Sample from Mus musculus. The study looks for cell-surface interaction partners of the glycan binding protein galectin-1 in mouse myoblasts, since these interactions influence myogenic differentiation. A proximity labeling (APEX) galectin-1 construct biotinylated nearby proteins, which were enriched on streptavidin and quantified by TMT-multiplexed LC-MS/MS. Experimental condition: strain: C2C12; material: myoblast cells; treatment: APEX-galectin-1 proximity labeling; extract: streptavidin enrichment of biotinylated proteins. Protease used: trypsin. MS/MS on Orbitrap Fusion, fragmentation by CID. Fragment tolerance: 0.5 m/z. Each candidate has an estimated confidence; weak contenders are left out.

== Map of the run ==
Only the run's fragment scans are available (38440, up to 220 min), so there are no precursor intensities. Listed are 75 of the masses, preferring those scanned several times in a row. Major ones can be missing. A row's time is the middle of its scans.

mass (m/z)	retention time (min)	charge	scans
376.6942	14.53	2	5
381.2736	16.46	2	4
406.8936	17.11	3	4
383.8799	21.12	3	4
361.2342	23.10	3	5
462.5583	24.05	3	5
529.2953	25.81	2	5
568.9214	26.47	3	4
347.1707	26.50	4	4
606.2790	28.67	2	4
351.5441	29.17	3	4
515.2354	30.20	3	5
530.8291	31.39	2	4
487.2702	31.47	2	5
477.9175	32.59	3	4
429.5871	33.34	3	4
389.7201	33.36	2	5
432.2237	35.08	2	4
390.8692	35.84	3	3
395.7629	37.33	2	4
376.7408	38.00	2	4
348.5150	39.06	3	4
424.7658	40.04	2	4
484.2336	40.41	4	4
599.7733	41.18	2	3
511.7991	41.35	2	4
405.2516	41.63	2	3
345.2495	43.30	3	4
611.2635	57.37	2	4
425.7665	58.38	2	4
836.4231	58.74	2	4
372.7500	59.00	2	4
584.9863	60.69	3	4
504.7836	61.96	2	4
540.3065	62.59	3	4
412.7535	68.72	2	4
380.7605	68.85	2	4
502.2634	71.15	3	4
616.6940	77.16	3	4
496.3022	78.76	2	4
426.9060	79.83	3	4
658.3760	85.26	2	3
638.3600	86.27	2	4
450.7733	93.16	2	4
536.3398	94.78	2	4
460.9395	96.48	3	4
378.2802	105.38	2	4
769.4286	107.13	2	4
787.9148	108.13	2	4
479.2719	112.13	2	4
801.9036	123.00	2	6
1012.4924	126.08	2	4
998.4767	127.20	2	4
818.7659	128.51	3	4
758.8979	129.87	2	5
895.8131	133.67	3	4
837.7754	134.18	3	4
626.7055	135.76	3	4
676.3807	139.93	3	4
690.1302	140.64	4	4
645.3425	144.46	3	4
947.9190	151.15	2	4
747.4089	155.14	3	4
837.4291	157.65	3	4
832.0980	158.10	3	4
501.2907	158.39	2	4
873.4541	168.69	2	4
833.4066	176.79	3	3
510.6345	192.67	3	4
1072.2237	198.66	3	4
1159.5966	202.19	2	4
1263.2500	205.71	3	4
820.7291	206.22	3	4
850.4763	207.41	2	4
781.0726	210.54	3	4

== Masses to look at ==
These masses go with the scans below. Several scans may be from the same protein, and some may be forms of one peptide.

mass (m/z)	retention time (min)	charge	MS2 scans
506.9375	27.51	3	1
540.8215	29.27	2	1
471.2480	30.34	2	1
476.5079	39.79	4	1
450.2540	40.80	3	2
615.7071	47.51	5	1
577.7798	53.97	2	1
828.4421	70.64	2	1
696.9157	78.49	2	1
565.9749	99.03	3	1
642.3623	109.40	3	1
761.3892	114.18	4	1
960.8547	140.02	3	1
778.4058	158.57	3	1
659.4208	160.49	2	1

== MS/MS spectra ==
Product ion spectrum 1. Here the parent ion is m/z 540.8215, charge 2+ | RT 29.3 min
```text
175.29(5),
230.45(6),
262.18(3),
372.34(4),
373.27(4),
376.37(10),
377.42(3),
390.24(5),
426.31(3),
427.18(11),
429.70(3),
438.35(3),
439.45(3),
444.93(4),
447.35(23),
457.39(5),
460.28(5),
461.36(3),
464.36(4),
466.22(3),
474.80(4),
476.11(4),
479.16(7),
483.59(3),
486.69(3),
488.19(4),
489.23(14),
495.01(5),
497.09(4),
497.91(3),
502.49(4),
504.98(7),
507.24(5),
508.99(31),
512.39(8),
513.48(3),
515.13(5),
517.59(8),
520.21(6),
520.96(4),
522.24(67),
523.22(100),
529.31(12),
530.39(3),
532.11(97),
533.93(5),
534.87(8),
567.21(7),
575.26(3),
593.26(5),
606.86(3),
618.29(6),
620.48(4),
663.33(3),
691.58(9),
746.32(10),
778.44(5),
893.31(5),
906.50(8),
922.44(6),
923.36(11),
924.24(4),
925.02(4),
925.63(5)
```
Putative peptide: K(+229.16)VYASQR
Estimated confidence: 0.50
Runners-up: something unlisted (confidence 0.50)
Labelled peaks: 175.29 (y1) | 372.34 (y3-H2O) | 373.27 (y3-NH3) | 390.24 (y3) | 457.39 (b2) | 532.11 (precursor-H2O++) | 620.48 (b3) | 691.58 (b4) | 778.44 (b5) | 906.50 (b6)

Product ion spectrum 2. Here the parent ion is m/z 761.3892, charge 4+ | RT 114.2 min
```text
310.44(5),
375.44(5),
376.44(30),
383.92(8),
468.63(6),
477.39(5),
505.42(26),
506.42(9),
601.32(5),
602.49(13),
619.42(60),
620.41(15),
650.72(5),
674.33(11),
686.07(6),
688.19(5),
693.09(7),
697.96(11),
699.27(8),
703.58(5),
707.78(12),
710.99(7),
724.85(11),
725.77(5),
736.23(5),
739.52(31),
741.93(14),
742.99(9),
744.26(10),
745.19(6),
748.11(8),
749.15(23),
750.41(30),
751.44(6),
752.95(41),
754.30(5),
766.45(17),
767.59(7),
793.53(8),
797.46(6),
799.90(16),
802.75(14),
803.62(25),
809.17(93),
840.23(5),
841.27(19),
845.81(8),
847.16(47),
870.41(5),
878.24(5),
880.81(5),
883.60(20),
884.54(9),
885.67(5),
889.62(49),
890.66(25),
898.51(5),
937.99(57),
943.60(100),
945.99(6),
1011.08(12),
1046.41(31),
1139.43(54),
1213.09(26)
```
Putative peptide: SQYEQLAEQNRK(+229.16)DAEAWFNEK(+229.16)
Estimated confidence: 0.99
Runners-up: nothing close
Labelled peaks: 310.44 (y3++) | 376.44 (y1) | 383.92 (y4++) | 505.42 (y2) | 506.42 (y2 isotope) | 601.32 (y3-H2O) | 602.49 (y3-NH3) | 619.42 (y3) | 620.41 (y3 isotope) | 674.33 (b11++ or b15+++) | 697.96 (b16+++) | 741.93 (y14+++) | 766.45 (y4) | 767.59 (y4 isotope) | 809.17 (b18+++) | 847.16 (b19+++) | 943.60 (y19+++) | 945.99 (b14++) | 1046.41 (b16++) | 1139.43 (b17++)

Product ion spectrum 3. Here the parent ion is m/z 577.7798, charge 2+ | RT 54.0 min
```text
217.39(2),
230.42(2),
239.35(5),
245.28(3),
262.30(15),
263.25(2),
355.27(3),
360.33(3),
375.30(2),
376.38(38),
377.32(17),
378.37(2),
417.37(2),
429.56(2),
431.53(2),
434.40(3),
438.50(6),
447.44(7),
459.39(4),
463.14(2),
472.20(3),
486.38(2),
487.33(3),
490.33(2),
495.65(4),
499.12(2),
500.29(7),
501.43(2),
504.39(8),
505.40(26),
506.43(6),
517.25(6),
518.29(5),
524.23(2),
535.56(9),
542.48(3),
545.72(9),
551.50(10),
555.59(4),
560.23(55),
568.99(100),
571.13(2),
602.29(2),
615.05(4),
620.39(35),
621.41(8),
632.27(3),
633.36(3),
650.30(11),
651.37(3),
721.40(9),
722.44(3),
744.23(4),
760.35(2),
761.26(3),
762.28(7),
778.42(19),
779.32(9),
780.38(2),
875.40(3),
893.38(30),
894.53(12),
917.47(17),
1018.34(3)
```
Putative peptide: FNDGTDEK(+229.16)
Estimated confidence: 0.99
Runners-up: nothing close
Labelled peaks: 245.28 (b2-NH3) | 262.30 (b2) | 376.38 (y1) | 487.33 (y2-H2O) | 504.39 (y7++) | 505.40 (y2) | 506.43 (y2 isotope) | 517.25 (b5-H2O) | 568.99 (precursor-H2O++) | 620.39 (y3) | 621.41 (y3 isotope) | 632.27 (b6-H2O) | 650.30 (b6) | 651.37 (b6 isotope) | 721.40 (y4) | 722.44 (y4 isotope) | 761.26 (b7-H2O) | 762.28 (b7-NH3) | 778.42 (y5) | 875.40 (y6-H2O) | 893.38 (y6) | 894.53 (y6 isotope)

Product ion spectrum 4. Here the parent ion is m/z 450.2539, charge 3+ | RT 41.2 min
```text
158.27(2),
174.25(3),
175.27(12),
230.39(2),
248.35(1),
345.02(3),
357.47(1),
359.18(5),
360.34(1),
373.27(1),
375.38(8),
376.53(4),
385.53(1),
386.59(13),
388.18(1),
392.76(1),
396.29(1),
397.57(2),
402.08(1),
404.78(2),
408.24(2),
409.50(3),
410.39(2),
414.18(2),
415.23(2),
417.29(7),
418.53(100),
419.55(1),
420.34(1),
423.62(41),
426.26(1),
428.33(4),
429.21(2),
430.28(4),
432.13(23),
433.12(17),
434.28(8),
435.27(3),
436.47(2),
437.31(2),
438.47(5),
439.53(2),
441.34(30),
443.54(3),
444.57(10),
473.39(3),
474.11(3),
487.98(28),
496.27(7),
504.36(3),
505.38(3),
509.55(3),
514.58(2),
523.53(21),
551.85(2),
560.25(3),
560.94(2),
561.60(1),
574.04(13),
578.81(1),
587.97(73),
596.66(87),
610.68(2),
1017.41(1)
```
Putative peptide: (+229.16)-EK(+229.16)EEAER
Estimated confidence: 0.85
Runners-up: something unlisted (confidence 0.15)
Labelled peaks: 158.27 (y1-NH3) | 175.27 (y1) | 375.38 (y3) | 423.62 (b3++) | 444.57 (precursor-H2O+++) | 487.98 (b4++) | 504.36 (y4) | 523.53 (b5++) | 587.97 (b6++)

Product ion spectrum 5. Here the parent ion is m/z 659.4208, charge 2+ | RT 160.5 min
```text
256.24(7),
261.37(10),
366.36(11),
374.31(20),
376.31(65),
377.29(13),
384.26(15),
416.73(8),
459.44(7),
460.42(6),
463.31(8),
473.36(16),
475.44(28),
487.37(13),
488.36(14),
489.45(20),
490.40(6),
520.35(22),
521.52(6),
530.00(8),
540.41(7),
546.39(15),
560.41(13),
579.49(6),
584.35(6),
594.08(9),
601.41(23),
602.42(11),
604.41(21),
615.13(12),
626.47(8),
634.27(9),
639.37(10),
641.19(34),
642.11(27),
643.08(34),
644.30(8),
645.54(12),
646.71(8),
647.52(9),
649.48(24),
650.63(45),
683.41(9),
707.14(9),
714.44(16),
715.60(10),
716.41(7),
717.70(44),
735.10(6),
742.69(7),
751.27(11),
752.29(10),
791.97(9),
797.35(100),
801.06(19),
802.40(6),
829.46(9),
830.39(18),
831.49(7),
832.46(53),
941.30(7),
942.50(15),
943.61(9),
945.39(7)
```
Putative peptide: LFGGLILDIK(+229.16)
Estimated confidence: 0.98
Runners-up: nothing close
Labelled peaks: 376.31 (y1) | 377.29 (y1 isotope) | 488.36 (b5) | 489.45 (y2) | 490.40 (y2 isotope) | 584.35 (b6-NH3) | 601.41 (b6) | 602.42 (b6 isotope) | 604.41 (y3) | 650.63 (precursor-H2O++) | 714.44 (b7) | 715.60 (b7 isotope) | 717.70 (y4) | 829.46 (b8) | 942.50 (b9)

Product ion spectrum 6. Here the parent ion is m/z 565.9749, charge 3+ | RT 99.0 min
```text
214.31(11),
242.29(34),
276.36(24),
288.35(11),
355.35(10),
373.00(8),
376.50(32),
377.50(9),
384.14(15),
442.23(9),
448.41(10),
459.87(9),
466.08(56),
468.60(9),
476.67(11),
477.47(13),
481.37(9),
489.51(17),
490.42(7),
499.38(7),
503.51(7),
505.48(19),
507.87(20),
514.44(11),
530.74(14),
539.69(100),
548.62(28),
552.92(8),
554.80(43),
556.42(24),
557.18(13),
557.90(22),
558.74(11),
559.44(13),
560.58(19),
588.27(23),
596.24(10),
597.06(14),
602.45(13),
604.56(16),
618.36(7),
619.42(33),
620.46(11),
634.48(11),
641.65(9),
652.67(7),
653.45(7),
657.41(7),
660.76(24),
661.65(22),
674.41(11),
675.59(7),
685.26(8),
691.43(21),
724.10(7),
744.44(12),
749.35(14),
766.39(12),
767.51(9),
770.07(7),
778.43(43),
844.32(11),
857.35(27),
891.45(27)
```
Putative peptide: K(+229.16)DAEAWFNEK(+229.16)
Estimated confidence: 0.45
Runners-up: (+229.16)-KDAEAWFNEK(+229.16) (confidence 0.15); something unlisted (confidence 0.40)
Labelled peaks, assuming the first: 373.00 (b5++) | 376.50 (y1) | 377.50 (y1 isotope) | 466.08 (b6++) | 503.51 (y6-H2O++) | 505.48 (y2) | 539.69 (b7++) | 602.45 (y3-NH3) | 619.42 (y3) | 620.46 (y3 isotope) | 744.44 (b5) | 766.39 (y4)

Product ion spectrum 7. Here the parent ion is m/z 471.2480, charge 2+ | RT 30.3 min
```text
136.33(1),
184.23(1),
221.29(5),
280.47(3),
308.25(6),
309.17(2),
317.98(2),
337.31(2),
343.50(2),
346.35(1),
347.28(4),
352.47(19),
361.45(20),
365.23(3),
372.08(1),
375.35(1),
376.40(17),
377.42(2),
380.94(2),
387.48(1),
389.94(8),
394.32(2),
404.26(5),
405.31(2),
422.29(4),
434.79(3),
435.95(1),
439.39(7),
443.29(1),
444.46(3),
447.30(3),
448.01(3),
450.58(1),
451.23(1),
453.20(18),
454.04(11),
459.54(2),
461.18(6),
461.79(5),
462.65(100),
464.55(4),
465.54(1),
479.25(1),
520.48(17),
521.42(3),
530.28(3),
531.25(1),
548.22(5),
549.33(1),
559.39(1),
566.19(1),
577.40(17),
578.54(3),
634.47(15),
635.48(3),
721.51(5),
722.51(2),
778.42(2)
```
Putative peptide: YGSGGGSK(+229.16)
Estimated confidence: 0.99
Runners-up: nothing close
Labelled peaks: 221.29 (b2) | 308.25 (b3) | 347.28 (b4-H2O) | 352.47 (y6-H2O++) | 361.45 (y6++) | 365.23 (b4) | 376.40 (y1) | 377.42 (y1 isotope) | 389.94 (y7++) | 404.26 (b5-H2O) | 405.31 (b5-H2O isotope) | 422.29 (b5) | 462.65 (precursor-H2O++) | 520.48 (y3) | 521.42 (y3 isotope) | 577.40 (y4) | 578.54 (y4 isotope) | 634.47 (y5) | 635.48 (y5 isotope) | 721.51 (y6) | 722.51 (y6 isotope)

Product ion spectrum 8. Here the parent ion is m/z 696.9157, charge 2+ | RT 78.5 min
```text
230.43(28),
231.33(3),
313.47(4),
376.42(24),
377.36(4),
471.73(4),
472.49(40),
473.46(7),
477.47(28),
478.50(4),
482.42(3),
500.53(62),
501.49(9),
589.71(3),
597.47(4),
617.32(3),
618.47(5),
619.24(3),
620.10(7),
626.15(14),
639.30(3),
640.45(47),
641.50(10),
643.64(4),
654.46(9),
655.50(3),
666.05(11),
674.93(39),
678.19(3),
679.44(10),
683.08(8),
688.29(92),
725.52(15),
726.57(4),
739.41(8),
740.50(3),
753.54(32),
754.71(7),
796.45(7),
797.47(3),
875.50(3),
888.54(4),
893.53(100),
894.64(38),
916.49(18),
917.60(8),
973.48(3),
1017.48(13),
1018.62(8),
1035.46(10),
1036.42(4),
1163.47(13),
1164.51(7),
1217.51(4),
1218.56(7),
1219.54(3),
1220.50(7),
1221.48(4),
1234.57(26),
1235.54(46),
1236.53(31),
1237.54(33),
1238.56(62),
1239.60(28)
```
Putative peptide: K(+229.16)AAPGAEYK(+229.16)
Estimated confidence: 0.85
Runners-up: something unlisted (confidence 0.15)
Labelled peaks: 376.42 (y1) | 377.36 (y1 isotope) | 472.49 (a3) | 482.42 (b3-H2O) | 500.53 (b3) | 501.49 (b3 isotope) | 597.47 (b4) | 654.46 (b5) | 655.50 (b5 isotope) | 688.29 (precursor-H2O++) | 725.52 (b6) | 726.57 (b6 isotope) | 739.41 (y4) | 740.50 (y4 isotope) | 796.45 (y5) | 797.47 (y5 isotope) | 875.50 (y6-H2O) | 893.53 (y6) | 894.64 (y6 isotope) | 1017.48 (b8) | 1018.62 (b8 isotope) | 1035.46 (y8) | 1036.42 (y8 isotope)

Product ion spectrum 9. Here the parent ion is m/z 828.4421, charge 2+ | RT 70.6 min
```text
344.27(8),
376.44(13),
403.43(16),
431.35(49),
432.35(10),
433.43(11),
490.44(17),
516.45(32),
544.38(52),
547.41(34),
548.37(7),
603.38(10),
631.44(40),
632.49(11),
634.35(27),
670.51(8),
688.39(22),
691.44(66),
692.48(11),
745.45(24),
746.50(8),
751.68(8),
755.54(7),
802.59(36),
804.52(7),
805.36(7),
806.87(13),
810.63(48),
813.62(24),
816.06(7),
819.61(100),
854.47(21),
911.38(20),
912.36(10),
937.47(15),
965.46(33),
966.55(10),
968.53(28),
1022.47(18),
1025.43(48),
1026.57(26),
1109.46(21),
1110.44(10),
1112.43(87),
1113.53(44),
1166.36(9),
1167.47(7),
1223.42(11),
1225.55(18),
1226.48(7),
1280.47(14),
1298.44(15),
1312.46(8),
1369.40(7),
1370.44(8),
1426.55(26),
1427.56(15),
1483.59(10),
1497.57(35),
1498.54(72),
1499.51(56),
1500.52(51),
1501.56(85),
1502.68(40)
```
Putative peptide: (+229.16)-GGSISGGGYGSGGGK(+229.16)
Estimated confidence: 0.99
Runners-up: nothing close
Labelled peaks: 344.27 (b2) | 376.44 (y1) | 403.43 (a3) | 431.35 (b3) | 432.35 (b3 isotope) | 433.43 (y2) | 490.44 (y3) | 544.38 (b4) | 547.41 (y4) | 548.37 (y4 isotope) | 603.38 (a5) | 631.44 (b5) | 632.49 (b5 isotope) | 634.35 (y5) | 670.51 (b6-H2O) | 688.39 (b6) | 691.44 (y6) | 692.48 (y6 isotope) | 745.45 (b7) | 746.50 (b7 isotope) | 802.59 (b8) | 819.61 (precursor-H2O++) | 854.47 (y7) | 911.38 (y8) | 912.36 (y8 isotope) | 965.46 (b9) | 966.55 (b9 isotope) | 968.53 (y9) | 1022.47 (b10) | 1025.43 (y10) | 1026.57 (y10 isotope) | 1109.46 (b11) | 1110.44 (b11 isotope) | 1112.43 (y11) | 1113.53 (y11 isotope) | 1225.55 (y12) | 1226.48 (y12 isotope)

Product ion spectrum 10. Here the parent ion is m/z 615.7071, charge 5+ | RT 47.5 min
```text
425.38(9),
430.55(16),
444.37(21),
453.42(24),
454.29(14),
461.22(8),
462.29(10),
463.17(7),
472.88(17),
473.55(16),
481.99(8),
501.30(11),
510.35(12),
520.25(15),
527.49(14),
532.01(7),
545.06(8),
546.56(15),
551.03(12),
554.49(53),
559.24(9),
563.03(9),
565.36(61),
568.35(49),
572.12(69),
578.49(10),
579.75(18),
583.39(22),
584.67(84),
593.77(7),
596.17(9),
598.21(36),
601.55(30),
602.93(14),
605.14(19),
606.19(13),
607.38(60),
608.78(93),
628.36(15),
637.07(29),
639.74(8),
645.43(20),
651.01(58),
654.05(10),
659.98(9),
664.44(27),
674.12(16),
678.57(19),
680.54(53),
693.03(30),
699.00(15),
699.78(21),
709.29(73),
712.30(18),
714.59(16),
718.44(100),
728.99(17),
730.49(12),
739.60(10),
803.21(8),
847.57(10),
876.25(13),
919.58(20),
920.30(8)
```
Putative peptide: YGSGGGSK(+229.16)GGSISGGGYGSGGGK(+229.16)HSSGGGSR
Estimated confidence: 0.99
Runners-up: nothing close
Labelled peaks: 461.22 (b6-H2O) | 520.25 (y6) | 563.03 (b11++) | 565.36 (y17+++) | 584.67 (y18+++) | 607.38 (y7) | 651.01 (y20+++) | 847.57 (y17++) | 876.25 (y18++) | 919.58 (y19++ or b28+++)

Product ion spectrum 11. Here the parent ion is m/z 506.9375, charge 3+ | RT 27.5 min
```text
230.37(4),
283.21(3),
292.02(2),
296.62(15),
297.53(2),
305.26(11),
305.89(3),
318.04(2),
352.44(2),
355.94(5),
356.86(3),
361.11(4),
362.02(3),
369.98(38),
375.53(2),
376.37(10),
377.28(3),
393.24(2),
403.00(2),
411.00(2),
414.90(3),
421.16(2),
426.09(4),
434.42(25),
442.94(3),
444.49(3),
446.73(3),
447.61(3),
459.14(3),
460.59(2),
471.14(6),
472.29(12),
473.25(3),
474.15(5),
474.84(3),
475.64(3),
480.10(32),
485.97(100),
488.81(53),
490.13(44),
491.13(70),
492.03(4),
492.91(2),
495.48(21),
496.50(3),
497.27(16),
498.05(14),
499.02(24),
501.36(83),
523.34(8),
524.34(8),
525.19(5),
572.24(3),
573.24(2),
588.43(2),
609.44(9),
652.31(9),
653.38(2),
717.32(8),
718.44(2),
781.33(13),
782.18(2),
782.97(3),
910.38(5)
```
Putative peptide: K(+229.16)NHEEEM(+15.99)K(+229.16)
Estimated confidence: 0.45
Runners-up: (+229.16)-KNHEEEM(+15.99)K(+229.16) (confidence 0.35); something unlisted (confidence 0.20)
Labelled peaks, assuming the first: 305.26 (b3++) | 369.98 (b4++) | 376.37 (y1) | 377.28 (y1 isotope) | 434.42 (b5++) | 472.29 (b2) | 473.25 (b2 isotope) | 499.02 (b6++) | 501.36 (precursor-H2O+++) | 523.34 (y2) | 524.34 (y6++) | 609.44 (b3) | 652.31 (y3) | 653.38 (y3 isotope) | 781.33 (y4) | 782.18 (y4 isotope) | 910.38 (y5)

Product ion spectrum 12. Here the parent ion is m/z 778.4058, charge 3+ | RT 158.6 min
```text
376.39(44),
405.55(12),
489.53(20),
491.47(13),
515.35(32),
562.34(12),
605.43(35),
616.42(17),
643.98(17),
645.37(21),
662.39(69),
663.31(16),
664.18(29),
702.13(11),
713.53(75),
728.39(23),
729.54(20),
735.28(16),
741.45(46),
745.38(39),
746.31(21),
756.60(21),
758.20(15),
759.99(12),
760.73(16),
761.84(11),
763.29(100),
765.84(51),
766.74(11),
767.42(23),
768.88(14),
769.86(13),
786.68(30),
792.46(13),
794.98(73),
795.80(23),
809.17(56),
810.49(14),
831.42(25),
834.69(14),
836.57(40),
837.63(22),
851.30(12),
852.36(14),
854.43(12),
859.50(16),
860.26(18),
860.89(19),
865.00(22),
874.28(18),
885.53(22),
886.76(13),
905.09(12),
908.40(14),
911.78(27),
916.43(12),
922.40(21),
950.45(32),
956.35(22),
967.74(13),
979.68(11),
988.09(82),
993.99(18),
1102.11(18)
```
Putative peptide: GMSLNLEPDNVGVVVFGNDK(+229.16)
Estimated confidence: 0.99
Runners-up: nothing close
Labelled peaks: 376.39 (y1) | 491.47 (y2) | 605.43 (y3) | 616.42 (b6) | 645.37 (y4-NH3) | 662.39 (y4) | 663.31 (y4 isotope) | 664.18 (b13++) | 713.53 (b14++) | 728.39 (b7-NH3) | 745.38 (b7) | 746.31 (b7 isotope) | 763.29 (b15++) | 792.46 (y5-NH3) | 794.98 (y13++) | 809.17 (y5) | 836.57 (b16++) | 859.50 (y14++) | 865.00 (b17++) | 908.40 (y6) | 979.68 (b19++)

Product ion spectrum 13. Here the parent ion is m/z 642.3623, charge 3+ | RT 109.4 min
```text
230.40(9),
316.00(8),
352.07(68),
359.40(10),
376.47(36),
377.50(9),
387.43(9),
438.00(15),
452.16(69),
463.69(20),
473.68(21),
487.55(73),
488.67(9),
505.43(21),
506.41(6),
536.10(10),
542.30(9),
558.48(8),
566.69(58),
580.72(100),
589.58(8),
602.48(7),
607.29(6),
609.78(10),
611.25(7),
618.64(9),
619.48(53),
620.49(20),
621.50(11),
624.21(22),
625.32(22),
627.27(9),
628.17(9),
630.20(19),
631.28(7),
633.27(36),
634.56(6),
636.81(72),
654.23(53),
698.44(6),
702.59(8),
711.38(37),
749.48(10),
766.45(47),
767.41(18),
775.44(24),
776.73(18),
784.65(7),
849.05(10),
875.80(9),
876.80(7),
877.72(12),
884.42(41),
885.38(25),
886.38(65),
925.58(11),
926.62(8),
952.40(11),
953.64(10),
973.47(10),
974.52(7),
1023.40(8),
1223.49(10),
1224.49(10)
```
Against scan 2, the neutral mass is about 1117.46 Da lighter. Shared peaks include that scan's y1, y2, y3 and y4. Shifted by that mass, divided by the ion's charge: scan 2's b14++ to 387.43 (b3++ here), b16++ to 487.55 (b5++ here), b17++ to 580.72 (b6++ here).
Putative peptide: (+229.16)-K(+229.16)DAEAWFNEK(+229.16)
Estimated confidence: 0.99
Runners-up: nothing close
Labelled peaks: 352.07 (b2++) | 359.40 (y1-NH3) | 376.47 (y1) | 377.50 (y1 isotope) | 387.43 (b3++) | 452.16 (b4++) | 487.55 (b5++) | 505.43 (y2) | 506.41 (y2 isotope) | 580.72 (b6++) | 602.48 (y3-NH3) | 619.48 (y3) | 620.49 (y3 isotope) | 636.81 (precursor-H2O+++) | 654.23 (b7++) | 702.59 (b2) | 711.38 (b8++) | 749.48 (y4-NH3) | 766.45 (y4) | 767.41 (y4 isotope) | 775.44 (b9++) | 952.40 (y5) | 973.47 (b5) | 974.52 (b5 isotope)

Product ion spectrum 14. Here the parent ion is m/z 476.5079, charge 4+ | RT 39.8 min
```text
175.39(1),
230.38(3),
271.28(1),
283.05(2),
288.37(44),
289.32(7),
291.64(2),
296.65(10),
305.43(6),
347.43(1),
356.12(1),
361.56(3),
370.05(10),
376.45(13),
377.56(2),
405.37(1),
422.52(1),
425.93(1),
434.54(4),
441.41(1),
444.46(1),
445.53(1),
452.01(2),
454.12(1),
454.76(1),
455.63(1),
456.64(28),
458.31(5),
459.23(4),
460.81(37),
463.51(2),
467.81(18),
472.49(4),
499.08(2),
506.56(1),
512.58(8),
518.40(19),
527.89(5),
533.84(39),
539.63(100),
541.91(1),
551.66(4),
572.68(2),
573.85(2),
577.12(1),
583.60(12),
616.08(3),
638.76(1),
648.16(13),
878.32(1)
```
Putative peptide: K(+229.16)NHEEEM(+15.99)K(+229.16)DLR
Estimated confidence: 0.60
Runners-up: (+229.16)-KNHEEEM(+15.99)K(+229.16)DLR (confidence 0.20); something unlisted (confidence 0.20)
Labelled peaks, assuming the first: 288.37 (y2) | 305.43 (b3++) | 370.05 (b4++) | 434.54 (b5++) | 499.08 (b6++) | 539.63 (b9+++) | 583.60 (y7++) | 648.16 (y8++)

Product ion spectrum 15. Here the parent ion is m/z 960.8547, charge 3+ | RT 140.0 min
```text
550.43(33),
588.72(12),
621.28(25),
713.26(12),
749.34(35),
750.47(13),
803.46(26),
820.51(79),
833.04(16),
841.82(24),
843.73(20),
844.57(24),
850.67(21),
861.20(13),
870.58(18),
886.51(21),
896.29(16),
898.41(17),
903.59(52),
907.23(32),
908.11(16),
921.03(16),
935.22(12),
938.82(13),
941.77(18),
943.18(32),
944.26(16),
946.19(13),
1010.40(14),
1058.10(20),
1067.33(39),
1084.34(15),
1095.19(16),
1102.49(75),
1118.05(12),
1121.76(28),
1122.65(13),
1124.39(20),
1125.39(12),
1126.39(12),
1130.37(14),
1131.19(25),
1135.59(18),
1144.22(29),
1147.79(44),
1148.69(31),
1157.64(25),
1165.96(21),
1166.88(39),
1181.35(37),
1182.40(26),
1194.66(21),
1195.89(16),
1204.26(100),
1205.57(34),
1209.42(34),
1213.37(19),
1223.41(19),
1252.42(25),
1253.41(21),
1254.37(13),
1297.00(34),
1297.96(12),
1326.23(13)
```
Putative peptide: SLVGLGGTK(+229.16)SISISVAGGGGGFGAAGGFGGR
Estimated confidence: 0.90
Runners-up: nothing close
Labelled peaks: 550.43 (y6) | 621.28 (y7) | 749.34 (y9) | 750.47 (y9 isotope) | 850.67 (b16++) | 896.29 (y10) | 907.23 (b18++) | 1010.40 (y12) | 1067.33 (y13) | 1095.19 (b23++) | 1124.39 (y14) | 1125.39 (y14 isotope) | 1165.96 (b25++) | 1181.35 (y15) | 1182.40 (y15 isotope) | 1194.66 (b26++) | 1223.41 (b27++) | 1252.42 (y16) | 1253.41 (y16 isotope) | 1297.00 (b28++)

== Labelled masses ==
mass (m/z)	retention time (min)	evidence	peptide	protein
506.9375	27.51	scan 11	K(+229.16)NHEEEM(+15.99)K(+229.16) (only a guess)	KRT10 of Homo sapiens (or a close relative), a contaminant, if the peptide is right
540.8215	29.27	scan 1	K(+229.16)VYASQR (uncertain)	Rpl4, if the peptide is right
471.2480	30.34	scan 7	YGSGGGSK(+229.16)	KRT2 of Homo sapiens (or a close relative), a contaminant
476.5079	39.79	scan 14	K(+229.16)NHEEEM(+15.99)K(+229.16)DLR (site uncertain)	KRT10 of Homo sapiens (or a close relative), a contaminant
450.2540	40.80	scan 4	(+229.16)-EK(+229.16)EEAER	Slc4a7 (or a close relative)
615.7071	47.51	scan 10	YGSGGGSK(+229.16)GGSISGGGYGSGGGK(+229.16)HSSGGGSR	KRT2 of Homo sapiens (or a close relative), a contaminant
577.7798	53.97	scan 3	FNDGTDEK(+229.16)	Atp5f1a
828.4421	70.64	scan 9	(+229.16)-GGSISGGGYGSGGGK(+229.16)	KRT2 of Homo sapiens (or a close relative), a contaminant
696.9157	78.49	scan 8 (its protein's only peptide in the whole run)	K(+229.16)AAPGAEYK(+229.16)	Rrp12 (rests on one peptide)
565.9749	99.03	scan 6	K(+229.16)DAEAWFNEK(+229.16) (only a guess)	KRT10 of Homo sapiens (or a close relative), a contaminant, if the peptide is right
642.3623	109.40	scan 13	(+229.16)-K(+229.16)DAEAWFNEK(+229.16)	KRT10 of Homo sapiens (or a close relative), a contaminant
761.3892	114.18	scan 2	SQYEQLAEQNRK(+229.16)DAEAWFNEK(+229.16)	KRT10 of Homo sapiens (or a close relative), a contaminant
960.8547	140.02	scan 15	SLVGLGGTK(+229.16)SISISVAGGGGGFGAAGGFGGR	KRT2 of Homo sapiens (or a close relative), a contaminant
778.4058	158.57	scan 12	GMSLNLEPDNVGVVVFGNDK(+229.16)	Atp5f1a
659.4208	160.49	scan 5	LFGGLILDIK(+229.16)	Slc4a7 (or a close relative)

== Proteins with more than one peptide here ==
- Scans 2, 13 and 14: 3 peptides of Keratin, type I cytoskeletal 10 (KRT10, P13645, Homo sapiens), a common contaminant. These scans cover residues 285-295 and 323-343 of its 584 residues. Scans 6 and 11 may belong here too.
- Scans 3 and 12: 2 peptides of ATP synthase F(1) complex subunit alpha, mitochondrial (Atp5f1a, Q03265). These scans cover residues 104-123 and 232-239 of its 553 residues.
- Scans 4 and 5: 2 peptides of Sodium bicarbonate cotransporter 3 (Slc4a7, Q8BTY2). These scans cover residues 449-458 and 937-943 of its 1034 residues. Each could also come from a close relative.
- Scans 7, 9, 10 and 15: 4 peptides of Keratin, type II cytoskeletal 2 epidermal (KRT2, P35908, Homo sapiens), a common contaminant. These scans cover residues 62-92 and 573-603 of its 639 residues.